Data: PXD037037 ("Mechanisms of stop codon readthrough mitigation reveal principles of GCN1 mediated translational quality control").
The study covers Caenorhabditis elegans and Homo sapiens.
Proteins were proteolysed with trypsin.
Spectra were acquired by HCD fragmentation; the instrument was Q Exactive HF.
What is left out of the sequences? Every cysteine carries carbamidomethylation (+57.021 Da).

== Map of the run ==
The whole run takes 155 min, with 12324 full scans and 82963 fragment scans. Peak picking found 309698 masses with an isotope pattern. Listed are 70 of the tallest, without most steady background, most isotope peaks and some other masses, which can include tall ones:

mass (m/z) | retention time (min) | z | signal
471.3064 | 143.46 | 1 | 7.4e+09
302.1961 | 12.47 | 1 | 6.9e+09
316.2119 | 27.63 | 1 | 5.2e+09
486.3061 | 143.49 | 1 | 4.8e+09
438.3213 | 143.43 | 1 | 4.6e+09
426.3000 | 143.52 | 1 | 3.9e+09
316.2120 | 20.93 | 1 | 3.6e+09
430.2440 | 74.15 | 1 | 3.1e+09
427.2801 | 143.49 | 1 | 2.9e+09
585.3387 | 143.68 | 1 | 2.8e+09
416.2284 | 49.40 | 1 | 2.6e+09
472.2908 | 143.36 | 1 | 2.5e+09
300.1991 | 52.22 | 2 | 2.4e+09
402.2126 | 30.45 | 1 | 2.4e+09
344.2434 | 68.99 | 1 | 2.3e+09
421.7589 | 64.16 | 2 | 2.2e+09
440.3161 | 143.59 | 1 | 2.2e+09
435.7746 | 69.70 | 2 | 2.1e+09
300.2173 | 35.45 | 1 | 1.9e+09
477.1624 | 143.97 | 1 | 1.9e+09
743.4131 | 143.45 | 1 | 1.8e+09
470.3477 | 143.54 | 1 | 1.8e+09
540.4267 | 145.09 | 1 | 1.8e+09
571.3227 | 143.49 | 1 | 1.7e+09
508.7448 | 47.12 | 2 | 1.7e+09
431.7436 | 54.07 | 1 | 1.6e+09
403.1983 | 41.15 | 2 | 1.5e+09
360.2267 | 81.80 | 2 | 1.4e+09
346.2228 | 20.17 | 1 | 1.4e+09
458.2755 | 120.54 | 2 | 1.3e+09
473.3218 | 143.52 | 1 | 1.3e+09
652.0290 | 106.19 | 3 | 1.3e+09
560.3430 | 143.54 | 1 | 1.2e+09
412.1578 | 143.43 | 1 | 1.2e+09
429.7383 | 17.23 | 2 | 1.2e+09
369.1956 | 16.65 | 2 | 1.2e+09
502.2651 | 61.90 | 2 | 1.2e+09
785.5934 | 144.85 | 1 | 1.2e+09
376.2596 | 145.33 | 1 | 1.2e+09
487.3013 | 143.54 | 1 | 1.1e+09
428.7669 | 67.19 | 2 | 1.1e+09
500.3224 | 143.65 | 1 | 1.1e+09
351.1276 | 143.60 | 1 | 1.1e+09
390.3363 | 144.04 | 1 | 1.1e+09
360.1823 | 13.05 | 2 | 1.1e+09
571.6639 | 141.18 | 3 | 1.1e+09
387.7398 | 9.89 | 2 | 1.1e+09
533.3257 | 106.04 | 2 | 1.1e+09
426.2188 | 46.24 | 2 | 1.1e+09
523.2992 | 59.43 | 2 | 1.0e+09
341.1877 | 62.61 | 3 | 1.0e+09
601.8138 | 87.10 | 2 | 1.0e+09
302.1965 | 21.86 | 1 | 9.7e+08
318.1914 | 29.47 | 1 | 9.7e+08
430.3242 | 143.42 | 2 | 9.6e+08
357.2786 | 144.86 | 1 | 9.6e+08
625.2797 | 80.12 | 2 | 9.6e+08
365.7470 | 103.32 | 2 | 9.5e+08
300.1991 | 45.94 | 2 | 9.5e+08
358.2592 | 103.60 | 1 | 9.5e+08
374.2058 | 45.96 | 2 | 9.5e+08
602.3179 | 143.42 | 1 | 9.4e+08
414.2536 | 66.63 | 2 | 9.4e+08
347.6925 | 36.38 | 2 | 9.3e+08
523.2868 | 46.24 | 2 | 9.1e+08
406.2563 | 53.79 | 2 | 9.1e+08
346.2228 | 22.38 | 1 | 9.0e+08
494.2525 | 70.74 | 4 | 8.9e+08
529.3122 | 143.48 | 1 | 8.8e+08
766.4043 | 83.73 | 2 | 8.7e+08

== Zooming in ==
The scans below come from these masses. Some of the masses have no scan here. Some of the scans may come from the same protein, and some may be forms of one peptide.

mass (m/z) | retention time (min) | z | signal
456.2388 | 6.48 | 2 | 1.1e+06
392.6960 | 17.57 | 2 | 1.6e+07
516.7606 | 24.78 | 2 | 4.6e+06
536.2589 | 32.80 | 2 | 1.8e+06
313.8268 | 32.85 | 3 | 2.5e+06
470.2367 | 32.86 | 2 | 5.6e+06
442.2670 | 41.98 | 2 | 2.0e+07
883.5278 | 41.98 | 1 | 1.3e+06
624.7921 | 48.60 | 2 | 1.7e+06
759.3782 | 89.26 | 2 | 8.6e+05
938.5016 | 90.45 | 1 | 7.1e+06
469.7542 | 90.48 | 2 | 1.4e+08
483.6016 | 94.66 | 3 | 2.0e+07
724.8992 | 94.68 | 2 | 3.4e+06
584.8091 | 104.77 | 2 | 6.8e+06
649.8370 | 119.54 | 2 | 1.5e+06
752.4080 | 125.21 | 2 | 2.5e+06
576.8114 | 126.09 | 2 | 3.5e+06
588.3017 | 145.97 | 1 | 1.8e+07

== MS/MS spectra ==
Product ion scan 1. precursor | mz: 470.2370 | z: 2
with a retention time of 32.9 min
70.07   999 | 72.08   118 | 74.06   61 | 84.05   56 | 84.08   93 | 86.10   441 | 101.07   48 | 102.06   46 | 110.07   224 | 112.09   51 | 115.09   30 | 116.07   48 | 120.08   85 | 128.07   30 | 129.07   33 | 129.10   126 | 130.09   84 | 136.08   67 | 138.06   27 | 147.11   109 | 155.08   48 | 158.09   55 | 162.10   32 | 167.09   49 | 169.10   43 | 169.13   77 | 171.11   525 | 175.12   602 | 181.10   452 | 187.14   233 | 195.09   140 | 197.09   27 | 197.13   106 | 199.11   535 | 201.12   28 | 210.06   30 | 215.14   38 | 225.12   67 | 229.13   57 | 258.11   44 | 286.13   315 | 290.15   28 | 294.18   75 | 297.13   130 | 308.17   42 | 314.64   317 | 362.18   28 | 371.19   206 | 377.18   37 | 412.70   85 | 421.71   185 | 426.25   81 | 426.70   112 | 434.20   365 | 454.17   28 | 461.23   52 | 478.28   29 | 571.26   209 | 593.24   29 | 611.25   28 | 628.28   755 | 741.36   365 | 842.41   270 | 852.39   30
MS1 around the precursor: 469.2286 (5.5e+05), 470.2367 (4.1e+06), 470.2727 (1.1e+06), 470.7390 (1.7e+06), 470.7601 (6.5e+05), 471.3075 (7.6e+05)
Proposed peptide: PTIGHGSDR - very strong, 99%
Annotated peaks: P immonium at 70.07; T immonium at 74.06; L/I immonium at 86.10; H immonium at 110.07; R-NH3 immonium at 112.09; y1-NH3 at 158.09; internal GH-CO at 167.09; a2 at 171.11; y1 at 175.12; b2-H2O at 181.10; internal TI-CO at 187.14; internal GH at 195.09; internal TI-H2O at 197.13; b2 at 199.11; internal TI at 215.14; y5++ at 286.13; y2 at 290.15; b3-H2O at 294.18; internal IGH at 308.17; y6++ at 314.64; y7-H2O++ at 362.18; y7++ at 371.19; y3 at 377.18; y8-H2O++ at 412.70; y8++ at 421.71; y4 at 434.20; p-H2O++ at 461.23; y5 at 571.26; y6-NH3 at 611.25; y6 at 628.28; y7 at 741.36; y8 at 842.41

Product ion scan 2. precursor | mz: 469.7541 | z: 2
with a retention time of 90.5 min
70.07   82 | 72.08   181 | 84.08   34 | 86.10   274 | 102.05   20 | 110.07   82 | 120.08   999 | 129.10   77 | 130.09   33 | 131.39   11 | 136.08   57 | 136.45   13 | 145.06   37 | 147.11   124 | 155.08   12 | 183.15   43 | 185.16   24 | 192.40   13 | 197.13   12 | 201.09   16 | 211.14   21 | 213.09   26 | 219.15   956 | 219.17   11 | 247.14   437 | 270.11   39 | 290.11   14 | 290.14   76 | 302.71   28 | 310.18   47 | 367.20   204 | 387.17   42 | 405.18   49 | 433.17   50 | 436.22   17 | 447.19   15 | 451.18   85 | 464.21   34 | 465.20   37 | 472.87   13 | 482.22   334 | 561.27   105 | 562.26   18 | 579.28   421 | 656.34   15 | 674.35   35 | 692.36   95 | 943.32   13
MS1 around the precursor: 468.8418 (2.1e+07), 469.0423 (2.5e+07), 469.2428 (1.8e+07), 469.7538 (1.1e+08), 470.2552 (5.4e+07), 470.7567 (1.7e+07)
Proposed peptide: FVLPN(deam)GYK - very strong, 99%
Annotated peaks: P immonium at 70.07; V immonium at 72.08; K-NH3 immonium at 84.08; L/I immonium at 86.10; F immonium at 120.08; y1-H2O at 129.10; y1-NH3 at 130.09; Y immonium at 136.08; y1 at 147.11; internal LP-CO at 183.15; internal LP at 211.14; internal PN(deam) at 213.09; a2 at 219.15; b2 at 247.14; internal PN(deam)G at 270.11; y5++ at 290.14; y2 at 310.18; y3 at 367.20; internal PN(deam)GY at 433.17; y4-H2O at 464.21; y4-NH3 at 465.20; y4 at 482.22; y5 at 579.28; y6 at 692.36

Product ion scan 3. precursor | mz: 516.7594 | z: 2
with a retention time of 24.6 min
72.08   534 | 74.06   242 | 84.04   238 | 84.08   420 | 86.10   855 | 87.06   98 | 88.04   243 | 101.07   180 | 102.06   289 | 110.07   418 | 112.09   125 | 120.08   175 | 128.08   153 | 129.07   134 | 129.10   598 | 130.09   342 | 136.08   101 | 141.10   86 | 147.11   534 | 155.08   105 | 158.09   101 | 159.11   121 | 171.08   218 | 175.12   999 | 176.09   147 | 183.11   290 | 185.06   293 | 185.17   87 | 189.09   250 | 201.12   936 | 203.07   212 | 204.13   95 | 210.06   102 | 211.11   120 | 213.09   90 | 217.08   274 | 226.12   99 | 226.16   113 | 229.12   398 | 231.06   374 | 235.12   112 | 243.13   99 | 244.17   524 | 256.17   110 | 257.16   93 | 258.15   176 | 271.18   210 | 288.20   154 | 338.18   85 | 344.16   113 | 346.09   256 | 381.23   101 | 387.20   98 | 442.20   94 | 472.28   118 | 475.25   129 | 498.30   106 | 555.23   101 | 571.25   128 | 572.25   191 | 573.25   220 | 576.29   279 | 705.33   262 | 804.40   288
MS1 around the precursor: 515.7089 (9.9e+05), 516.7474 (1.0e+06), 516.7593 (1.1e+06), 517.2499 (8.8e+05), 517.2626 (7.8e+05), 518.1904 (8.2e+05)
Proposed peptide: EVVETHYR - very strong, 99%
Annotated peaks: V immonium at 72.08; T immonium at 74.06; E-H2O immonium at 84.04; a1 at 102.06; H immonium at 110.07; R-NH3 immonium at 112.09; Y immonium at 136.08; y1-NH3 at 158.09; y1 at 175.12; a2 at 201.12; b2-H2O at 211.11; b2 at 229.12; y2 at 338.18; y5-H2O++ at 344.16; y3 at 475.25; y4 at 576.29; y5 at 705.33; y6 at 804.40

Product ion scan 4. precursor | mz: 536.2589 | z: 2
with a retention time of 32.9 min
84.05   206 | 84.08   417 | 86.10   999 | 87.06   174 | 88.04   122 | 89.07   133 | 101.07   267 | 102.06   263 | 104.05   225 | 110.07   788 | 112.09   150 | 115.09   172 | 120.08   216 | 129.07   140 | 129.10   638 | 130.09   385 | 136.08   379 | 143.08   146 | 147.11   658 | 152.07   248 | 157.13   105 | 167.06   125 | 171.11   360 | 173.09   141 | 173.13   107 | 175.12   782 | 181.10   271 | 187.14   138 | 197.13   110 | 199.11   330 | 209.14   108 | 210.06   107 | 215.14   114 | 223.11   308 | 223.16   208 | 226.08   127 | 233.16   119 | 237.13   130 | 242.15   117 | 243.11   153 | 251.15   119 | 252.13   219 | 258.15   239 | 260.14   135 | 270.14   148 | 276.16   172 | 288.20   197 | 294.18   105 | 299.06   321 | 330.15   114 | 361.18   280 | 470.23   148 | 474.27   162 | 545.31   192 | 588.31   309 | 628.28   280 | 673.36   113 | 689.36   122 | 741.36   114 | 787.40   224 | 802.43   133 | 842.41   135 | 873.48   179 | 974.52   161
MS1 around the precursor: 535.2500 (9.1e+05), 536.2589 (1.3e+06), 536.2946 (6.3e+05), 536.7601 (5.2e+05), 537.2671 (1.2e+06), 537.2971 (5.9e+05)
Proposed peptide: MPTIGHGSDR via the M+1 peak - moderate, 75%
Annotated peaks: L/I immonium at 86.10; D immonium at 88.04; M immonium at 104.05; H immonium at 110.07; R-NH3 immonium at 112.09; y1 at 175.12; b3 at 330.15; y9++ at 470.23; y6 at 628.28; y7 at 741.36; y8 at 842.41

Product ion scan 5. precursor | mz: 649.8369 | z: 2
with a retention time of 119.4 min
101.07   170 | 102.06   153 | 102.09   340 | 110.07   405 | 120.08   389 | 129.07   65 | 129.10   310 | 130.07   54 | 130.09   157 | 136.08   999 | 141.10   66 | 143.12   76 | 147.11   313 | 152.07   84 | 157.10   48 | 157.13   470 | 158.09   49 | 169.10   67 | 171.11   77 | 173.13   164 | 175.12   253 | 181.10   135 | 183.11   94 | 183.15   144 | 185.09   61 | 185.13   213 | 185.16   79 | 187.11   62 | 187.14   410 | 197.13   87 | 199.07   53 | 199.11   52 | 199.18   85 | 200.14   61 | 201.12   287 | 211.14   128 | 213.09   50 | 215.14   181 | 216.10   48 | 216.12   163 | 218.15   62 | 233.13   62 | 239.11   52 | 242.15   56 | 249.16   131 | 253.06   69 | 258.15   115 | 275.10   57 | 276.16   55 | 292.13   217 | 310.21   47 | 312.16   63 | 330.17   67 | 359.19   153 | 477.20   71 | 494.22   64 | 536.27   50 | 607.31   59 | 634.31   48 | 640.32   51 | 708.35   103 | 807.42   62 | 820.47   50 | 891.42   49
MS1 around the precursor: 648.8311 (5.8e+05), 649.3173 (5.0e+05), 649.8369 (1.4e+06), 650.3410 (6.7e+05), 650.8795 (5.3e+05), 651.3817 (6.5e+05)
Proposed peptide: unassigned

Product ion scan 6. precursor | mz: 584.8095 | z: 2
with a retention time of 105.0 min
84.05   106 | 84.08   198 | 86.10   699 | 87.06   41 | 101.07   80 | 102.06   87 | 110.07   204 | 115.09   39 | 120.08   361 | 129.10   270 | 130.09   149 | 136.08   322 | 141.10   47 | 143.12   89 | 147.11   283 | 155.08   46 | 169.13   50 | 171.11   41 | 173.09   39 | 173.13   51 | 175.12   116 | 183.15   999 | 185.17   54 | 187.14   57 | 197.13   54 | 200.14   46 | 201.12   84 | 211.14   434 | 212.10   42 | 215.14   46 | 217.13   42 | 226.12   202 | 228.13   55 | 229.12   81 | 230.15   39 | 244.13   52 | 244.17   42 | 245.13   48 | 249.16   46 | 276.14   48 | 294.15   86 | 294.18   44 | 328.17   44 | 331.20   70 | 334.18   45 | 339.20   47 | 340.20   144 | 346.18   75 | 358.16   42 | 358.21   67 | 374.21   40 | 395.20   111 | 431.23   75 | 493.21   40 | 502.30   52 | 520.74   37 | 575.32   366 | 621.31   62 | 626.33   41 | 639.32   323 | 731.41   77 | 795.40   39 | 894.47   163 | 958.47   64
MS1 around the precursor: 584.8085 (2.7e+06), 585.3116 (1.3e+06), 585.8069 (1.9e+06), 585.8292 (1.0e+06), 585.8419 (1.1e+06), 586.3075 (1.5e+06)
Proposed peptide: PLYGVPFTM(ox)K - very strong, 99%
Annotated peaks: K-NH3 immonium at 84.08; L/I immonium at 86.10; F immonium at 120.08; y1-H2O at 129.10; y1-NH3 at 130.09; Y immonium at 136.08; y1 at 147.11; internal VP-CO at 169.13; a2 at 183.15; internal VP at 197.13; b2 at 211.14; internal PF-CO at 217.13; y2-CH4SO at 230.15; internal PF at 245.13; y2-H2O at 276.14; y2 at 294.15; internal PFT-H2O at 328.17; y3-CH4SO at 331.20; internal LYG at 334.18; internal PFT at 346.18; b3 at 374.21; y3 at 395.20; b4 at 431.23; internal PFTM(ox) at 493.21; y5-CH4SO at 575.32; y5-H2O at 621.31; y5 at 639.32; y7-CH4SO at 731.41; y7 at 795.40; y8-CH4SO at 894.47; y8 at 958.47

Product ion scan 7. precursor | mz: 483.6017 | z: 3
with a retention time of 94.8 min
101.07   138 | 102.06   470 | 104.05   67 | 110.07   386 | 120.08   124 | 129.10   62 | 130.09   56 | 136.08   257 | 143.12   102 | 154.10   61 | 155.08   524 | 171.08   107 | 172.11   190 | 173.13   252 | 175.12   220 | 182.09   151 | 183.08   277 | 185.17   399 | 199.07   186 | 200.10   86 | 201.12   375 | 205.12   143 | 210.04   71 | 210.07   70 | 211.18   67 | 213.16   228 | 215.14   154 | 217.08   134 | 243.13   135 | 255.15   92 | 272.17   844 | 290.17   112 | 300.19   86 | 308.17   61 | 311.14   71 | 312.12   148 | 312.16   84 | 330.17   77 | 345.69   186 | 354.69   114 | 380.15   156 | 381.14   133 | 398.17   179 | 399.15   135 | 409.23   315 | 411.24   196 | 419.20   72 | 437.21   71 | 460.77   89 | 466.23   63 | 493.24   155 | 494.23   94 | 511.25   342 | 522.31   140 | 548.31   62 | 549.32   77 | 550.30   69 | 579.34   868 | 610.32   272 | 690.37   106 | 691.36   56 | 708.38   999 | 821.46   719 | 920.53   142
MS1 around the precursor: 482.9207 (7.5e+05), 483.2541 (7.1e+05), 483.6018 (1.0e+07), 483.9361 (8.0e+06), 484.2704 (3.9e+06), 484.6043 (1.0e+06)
Proposed peptide: QAESLVLEGLHPR - very strong, 99%
Annotated peaks: a1 at 101.07; E immonium at 102.06; H immonium at 110.07; a2 at 172.11; internal SL-CO at 173.13; y1 at 175.12; b2-H2O at 182.09; b2-NH3 at 183.08; internal LV-CO at 185.17; internal ES-H2O at 199.07; b2 at 200.10; internal SL at 201.12; y3++ at 205.12; internal LV at 213.16; internal LE-CO at 215.14; internal ES at 217.08; internal LE at 243.13; y2-NH3 at 255.15; y2 at 272.17; y5++ at 290.17; internal SLV at 300.19; internal GLH at 308.17; b3-H2O at 311.14; b3-NH3 at 312.12; internal ESL-H2O at 312.16; internal ESL at 330.17; y6-H2O++ at 345.69; y6++ at 354.69; b4-H2O at 398.17; b4-NH3 at 399.15; y3 at 409.23; y7++ at 411.24; internal EGLH at 437.21; y8++ at 460.77; b5-H2O at 511.25; y4 at 522.31; y5 at 579.34; b6-H2O at 610.32; y6-H2O at 690.37; y6 at 708.38; y7 at 821.46; y8 at 920.53

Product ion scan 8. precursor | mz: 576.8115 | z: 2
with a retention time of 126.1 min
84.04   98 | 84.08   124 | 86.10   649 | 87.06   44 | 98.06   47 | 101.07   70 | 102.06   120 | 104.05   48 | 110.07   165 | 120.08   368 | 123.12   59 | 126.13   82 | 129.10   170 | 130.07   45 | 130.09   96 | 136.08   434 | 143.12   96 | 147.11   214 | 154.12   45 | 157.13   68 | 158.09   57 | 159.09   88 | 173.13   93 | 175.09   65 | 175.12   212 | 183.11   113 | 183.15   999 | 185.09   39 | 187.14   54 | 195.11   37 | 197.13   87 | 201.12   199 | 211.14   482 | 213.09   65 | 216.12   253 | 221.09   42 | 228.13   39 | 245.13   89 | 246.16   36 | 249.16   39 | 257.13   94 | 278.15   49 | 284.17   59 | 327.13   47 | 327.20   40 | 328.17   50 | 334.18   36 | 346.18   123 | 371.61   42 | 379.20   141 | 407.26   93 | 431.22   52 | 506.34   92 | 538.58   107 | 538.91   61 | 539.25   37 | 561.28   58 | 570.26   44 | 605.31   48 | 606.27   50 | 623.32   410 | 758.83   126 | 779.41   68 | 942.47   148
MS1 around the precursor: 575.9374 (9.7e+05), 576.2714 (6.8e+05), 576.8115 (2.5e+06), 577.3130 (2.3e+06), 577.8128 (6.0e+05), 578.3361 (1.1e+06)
Compared with scan 6, this peptide measures about 16.00 Da lighter. The peaks in common include that scan's b2, b4 and y1. Moved by the same mass: scan 6's y2 to 278.15, y3 to 379.20, y5 to 623.32, y7 to 779.41, y8 to 942.47.
Proposed peptide: PLYGVPFTMK - very strong, 99%
Annotated peaks: K-NH3 immonium at 84.08; L/I immonium at 86.10; M immonium at 104.05; F immonium at 120.08; y1-H2O at 129.10; y1-NH3 at 130.09; Y immonium at 136.08; y1 at 147.11; a2 at 183.15; internal VP at 197.13; b2 at 211.14; internal YG at 221.09; internal PF at 245.13; y2 at 278.15; internal PFT-H2O at 328.17; internal LYG at 334.18; internal PFT at 346.18; y3 at 379.20; b4 at 431.22; y5-H2O at 605.31; y5 at 623.32; y7 at 779.41; y8 at 942.47

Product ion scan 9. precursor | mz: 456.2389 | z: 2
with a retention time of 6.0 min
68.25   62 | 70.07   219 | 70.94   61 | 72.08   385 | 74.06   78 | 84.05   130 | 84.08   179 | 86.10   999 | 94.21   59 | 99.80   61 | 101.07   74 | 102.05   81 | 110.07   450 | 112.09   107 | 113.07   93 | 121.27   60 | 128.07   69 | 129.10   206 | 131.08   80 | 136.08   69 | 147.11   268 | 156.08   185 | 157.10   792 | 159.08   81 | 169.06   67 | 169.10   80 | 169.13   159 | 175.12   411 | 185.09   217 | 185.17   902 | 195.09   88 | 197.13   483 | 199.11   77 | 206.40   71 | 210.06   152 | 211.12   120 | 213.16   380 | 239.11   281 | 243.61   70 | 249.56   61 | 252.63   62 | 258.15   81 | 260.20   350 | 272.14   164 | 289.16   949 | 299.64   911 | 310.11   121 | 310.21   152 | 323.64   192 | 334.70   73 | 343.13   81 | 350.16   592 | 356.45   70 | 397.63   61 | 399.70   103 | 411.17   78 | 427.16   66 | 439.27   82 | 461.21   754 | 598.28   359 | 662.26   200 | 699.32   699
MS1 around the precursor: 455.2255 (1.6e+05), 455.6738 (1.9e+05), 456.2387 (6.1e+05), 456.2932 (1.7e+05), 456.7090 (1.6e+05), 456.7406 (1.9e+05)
Proposed peptide: LVTHGDNR - very strong, 99%
Annotated peaks: V immonium at 72.08; T immonium at 74.06; L/I immonium at 86.10; H immonium at 110.07; R-NH3 immonium at 112.09; y1 at 175.12; a2 at 185.17; internal HG at 195.09; internal TH-CO at 211.12; b2 at 213.16; internal TH at 239.11; y2-NH3 at 272.14; y2 at 289.16; y5++ at 299.64; internal HGD at 310.11; y6++ at 350.16; y7++ at 399.70; internal THGD at 411.17; y4 at 461.21; y6 at 699.32

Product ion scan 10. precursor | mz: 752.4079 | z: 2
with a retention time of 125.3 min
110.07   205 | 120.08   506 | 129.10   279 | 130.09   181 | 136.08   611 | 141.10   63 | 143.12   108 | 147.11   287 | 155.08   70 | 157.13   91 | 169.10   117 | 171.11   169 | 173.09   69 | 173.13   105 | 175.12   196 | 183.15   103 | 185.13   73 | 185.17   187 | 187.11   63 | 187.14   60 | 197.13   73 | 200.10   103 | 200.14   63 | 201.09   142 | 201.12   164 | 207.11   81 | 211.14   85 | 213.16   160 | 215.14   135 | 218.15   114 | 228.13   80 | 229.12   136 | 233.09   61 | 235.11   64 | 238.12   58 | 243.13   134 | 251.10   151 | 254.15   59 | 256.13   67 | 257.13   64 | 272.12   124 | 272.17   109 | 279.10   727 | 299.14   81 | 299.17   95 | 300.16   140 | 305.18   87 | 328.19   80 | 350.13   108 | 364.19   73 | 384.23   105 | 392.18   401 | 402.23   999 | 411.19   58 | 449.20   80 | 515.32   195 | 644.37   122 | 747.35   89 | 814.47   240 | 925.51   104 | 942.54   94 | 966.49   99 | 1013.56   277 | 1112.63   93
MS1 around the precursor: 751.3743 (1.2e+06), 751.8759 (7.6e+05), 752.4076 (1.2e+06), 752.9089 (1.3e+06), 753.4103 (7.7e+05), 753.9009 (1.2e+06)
Proposed peptide: YDIVAQGIELPSAK - very strong, 99%
Annotated peaks: y1-H2O at 129.10; y1-NH3 at 130.09; Y immonium at 136.08; internal VA-CO at 143.12; y1 at 147.11; internal VA at 171.11; internal LP-CO at 183.15; internal IV-CO at 185.17; internal AQ at 200.10; y2-H2O at 200.14; y2-NH3 at 201.12; internal LP at 211.14; internal IV at 213.16; internal IE-CO at 215.14; y2 at 218.15; internal DI at 229.12; internal PSA-H2O at 238.12; internal IE at 243.13; a2 at 251.10; internal PSA at 256.13; internal AQG at 257.13; b2 at 279.10; internal VAQ at 299.17; internal GIE at 300.16; y3 at 305.18; internal DIV at 328.19; a3 at 364.19; y4-H2O at 384.23; b3 at 392.18; y4 at 402.23; y5 at 515.32; y6 at 644.37; y8 at 814.47; y9-NH3 at 925.51; y9 at 942.54; y10 at 1013.56; y11 at 1112.63

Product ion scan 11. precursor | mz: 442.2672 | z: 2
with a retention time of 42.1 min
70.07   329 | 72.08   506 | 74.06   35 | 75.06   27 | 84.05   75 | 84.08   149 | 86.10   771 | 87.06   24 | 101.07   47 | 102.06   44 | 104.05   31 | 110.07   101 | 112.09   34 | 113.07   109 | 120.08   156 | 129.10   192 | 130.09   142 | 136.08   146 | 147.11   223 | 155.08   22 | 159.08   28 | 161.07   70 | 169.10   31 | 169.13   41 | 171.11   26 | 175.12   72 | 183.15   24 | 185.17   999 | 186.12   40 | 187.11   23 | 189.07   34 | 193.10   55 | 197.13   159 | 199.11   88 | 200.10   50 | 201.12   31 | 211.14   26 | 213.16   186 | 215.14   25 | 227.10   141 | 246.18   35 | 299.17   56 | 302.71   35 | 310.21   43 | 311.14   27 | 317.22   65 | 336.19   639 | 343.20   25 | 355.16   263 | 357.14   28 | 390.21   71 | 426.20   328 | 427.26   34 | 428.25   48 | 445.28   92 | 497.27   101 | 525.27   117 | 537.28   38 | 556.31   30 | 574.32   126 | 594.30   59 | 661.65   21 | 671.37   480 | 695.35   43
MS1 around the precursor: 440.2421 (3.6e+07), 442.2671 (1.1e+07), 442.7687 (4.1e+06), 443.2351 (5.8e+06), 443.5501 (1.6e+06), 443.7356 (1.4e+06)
Proposed peptide: VLPEQAVK - very strong, 99%
Annotated peaks: P immonium at 70.07; V immonium at 72.08; E-H2O immonium at 84.05; K-NH3 immonium at 84.08; L/I immonium at 86.10; Q immonium at 101.07; E immonium at 102.06; y1-H2O at 129.10; y1-NH3 at 130.09; y1 at 147.11; internal AV at 171.11; internal LP-CO at 183.15; a2 at 185.17; internal PE-CO at 199.11; internal QA at 200.10; internal LP at 211.14; b2 at 213.16; internal PE at 227.10; y2 at 246.18; internal QAV at 299.17; b3 at 310.21; y3 at 317.22; y6++ at 336.19; internal PEQ at 355.16; internal PEQA at 426.20; y4-H2O at 427.26; y4-NH3 at 428.25; y4 at 445.28; internal PEQAV at 525.27; y5-H2O at 556.31; y5 at 574.32; y6 at 671.37

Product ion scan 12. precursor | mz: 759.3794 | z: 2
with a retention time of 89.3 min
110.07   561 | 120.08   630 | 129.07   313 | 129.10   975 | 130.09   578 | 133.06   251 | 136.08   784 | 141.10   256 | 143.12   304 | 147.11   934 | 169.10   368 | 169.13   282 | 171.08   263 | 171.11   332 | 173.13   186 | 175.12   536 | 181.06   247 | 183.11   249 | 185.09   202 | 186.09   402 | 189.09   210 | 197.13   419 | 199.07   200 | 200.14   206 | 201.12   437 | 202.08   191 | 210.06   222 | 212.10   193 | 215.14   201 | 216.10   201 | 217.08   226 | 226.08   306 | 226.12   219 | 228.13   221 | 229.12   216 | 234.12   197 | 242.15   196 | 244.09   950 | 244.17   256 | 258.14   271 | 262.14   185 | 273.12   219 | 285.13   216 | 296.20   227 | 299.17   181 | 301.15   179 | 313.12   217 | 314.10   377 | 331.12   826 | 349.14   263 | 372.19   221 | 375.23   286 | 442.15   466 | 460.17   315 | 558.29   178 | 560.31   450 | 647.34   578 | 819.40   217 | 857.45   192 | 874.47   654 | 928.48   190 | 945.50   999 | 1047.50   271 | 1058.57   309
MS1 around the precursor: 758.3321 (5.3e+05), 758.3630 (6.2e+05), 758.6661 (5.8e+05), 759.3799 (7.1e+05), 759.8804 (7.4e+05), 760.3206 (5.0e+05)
Proposed peptide: ESDQIANLSGQLDK - very strong, 99%
Annotated peaks: y1-H2O at 129.10; y1-NH3 at 130.09; y1 at 147.11; a2 at 189.09; b2-H2O at 199.07; b2 at 217.08; internal LSG at 258.14; y2 at 262.14; internal SGQ at 273.12; internal IAN at 299.17; internal SDQ-H2O at 313.12; b3-H2O at 314.10; internal SDQ at 331.12; internal NLSG at 372.19; y3 at 375.23; b4-H2O at 442.15; b4 at 460.17; y5 at 560.31; y6 at 647.34; y8-NH3 at 857.45; y8 at 874.47; y9-NH3 at 928.48; y9 at 945.50; y10 at 1058.57

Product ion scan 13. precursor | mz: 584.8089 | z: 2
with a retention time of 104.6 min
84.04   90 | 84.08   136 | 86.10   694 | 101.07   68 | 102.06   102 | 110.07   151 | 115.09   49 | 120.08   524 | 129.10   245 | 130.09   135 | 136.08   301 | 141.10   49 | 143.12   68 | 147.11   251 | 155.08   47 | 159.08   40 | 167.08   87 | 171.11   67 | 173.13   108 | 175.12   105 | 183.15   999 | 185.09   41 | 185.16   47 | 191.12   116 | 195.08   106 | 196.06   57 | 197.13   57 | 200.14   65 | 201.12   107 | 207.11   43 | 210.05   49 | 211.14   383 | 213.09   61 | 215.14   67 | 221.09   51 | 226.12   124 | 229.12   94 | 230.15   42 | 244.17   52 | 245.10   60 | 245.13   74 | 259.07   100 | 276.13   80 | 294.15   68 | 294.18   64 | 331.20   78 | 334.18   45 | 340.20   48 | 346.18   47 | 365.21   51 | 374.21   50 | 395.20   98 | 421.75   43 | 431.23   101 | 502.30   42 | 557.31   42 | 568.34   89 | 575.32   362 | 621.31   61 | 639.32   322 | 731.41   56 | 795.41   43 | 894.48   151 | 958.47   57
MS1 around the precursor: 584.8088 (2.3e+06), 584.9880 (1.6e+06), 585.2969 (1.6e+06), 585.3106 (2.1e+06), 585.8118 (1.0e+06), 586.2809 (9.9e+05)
The same precursor as scan 6 and at about the same time. Shared peaks include scan 6's b3, b4, y1, y2, y3, y5, y7 and y8.
Proposed peptide: PLYGVPFTM(ox)K - very strong, 99%
Annotated peaks: K-NH3 immonium at 84.08; L/I immonium at 86.10; F immonium at 120.08; y1-H2O at 129.10; y1-NH3 at 130.09; Y immonium at 136.08; y1 at 147.11; a2 at 183.15; internal VP at 197.13; b2 at 211.14; internal YG at 221.09; y2-CH4SO at 230.15; internal PF at 245.13; y2 at 294.15; y3-CH4SO at 331.20; internal LYG at 334.18; internal PFT at 346.18; b3 at 374.21; y3 at 395.20; b4 at 431.23; y5-CH4SO at 575.32; y5-H2O at 621.31; y5 at 639.32; y7-CH4SO at 731.41; y7 at 795.41; y8-CH4SO at 894.48; y8 at 958.47

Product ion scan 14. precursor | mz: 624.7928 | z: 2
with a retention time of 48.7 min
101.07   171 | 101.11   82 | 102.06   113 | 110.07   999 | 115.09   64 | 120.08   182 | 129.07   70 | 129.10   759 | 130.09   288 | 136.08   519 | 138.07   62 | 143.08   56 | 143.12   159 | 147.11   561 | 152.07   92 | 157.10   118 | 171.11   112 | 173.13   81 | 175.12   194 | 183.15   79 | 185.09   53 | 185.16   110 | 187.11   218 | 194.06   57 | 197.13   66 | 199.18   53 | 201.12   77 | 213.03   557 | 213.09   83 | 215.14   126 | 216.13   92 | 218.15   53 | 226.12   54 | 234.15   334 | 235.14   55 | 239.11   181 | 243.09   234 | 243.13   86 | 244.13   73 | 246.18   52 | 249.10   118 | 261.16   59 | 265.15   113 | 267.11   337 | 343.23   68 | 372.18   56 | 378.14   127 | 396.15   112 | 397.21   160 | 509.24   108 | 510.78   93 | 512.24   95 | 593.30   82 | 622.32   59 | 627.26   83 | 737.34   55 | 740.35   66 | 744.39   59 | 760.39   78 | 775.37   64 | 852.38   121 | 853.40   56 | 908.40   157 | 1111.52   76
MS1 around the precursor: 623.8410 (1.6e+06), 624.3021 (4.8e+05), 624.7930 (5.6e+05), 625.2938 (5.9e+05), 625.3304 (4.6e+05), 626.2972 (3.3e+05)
Proposed peptide: HEELIDDYSK - very strong, 99%
Annotated peaks: K immonium at 101.11; E immonium at 102.06; H immonium at 110.07; y1-H2O at 129.10; y1-NH3 at 130.09; Y immonium at 136.08; y1 at 147.11; internal EL-CO at 215.14; y2-H2O at 216.13; y2 at 234.15; a2 at 239.11; internal EL at 243.13; b2-H2O at 249.10; b2 at 267.11; internal EEL at 372.18; b3-H2O at 378.14; b3 at 396.15; y3 at 397.21; b4 at 509.24; y4 at 512.24; b5 at 622.32; y5 at 627.26; b6 at 737.34; y6 at 740.35; b7 at 852.38; y9 at 1111.52

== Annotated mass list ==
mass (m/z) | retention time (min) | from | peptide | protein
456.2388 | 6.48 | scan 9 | LVTHGDNR | pcca-1
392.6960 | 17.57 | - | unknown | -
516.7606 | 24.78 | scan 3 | EVVETHYR | gln-5
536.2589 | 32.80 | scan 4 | MPTIGHGSDR via the M+1 peak (uncertain) | rpl-32, if the peptide is right
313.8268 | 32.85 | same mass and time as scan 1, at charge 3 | PTIGHGSDR | rpl-32
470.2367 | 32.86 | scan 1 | PTIGHGSDR | rpl-32
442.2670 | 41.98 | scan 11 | VLPEQAVK | pcca-1
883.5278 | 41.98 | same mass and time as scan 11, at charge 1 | VLPEQAVK | pcca-1
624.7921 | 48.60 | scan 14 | HEELIDDYSK | G patch domain-containing protein 11 (Q22178)
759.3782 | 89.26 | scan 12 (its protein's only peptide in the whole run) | ESDQIANLSGQLDK | vps-53 (rests on one peptide)
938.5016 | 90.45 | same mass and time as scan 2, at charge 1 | FVLPN(deam)GYK | rpl-32
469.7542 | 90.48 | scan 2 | FVLPN(deam)GYK | rpl-32
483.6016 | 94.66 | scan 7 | QAESLVLEGLHPR | cct-6
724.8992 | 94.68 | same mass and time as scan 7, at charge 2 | QAESLVLEGLHPR | cct-6
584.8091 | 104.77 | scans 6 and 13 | PLYGVPFTM(ox)K | Amidase domain-containing protein (Q9NAB7)
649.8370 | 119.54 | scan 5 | unknown | -
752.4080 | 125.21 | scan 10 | YDIVAQGIELPSAK | Amidase domain-containing protein (Q9NAB7)
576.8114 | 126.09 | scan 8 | PLYGVPFTMK | Amidase domain-containing protein (Q9NAB7)
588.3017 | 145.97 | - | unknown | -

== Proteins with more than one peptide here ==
- Scans 1 and 2: 2 peptides of 60S ribosomal protein L32 (rpl-32, Q22716). These scans cover residues 55-63 and 67-74 of its 134 residues. Scan 4 may belong here too.
- Scans 6, 8, 10 and 13: 2 peptides of Amidase domain-containing protein (CELE_Y53F4B.18, Q9NAB7). These scans cover residues 125-134 and 344-357 of its 535 residues.
- Scans 9 and 11: 2 peptides of Propionyl-CoA carboxylase alpha chain, mitochondrial (pcca-1, Q19842). These scans cover residues 438-445 and 634-641 of its 724 residues.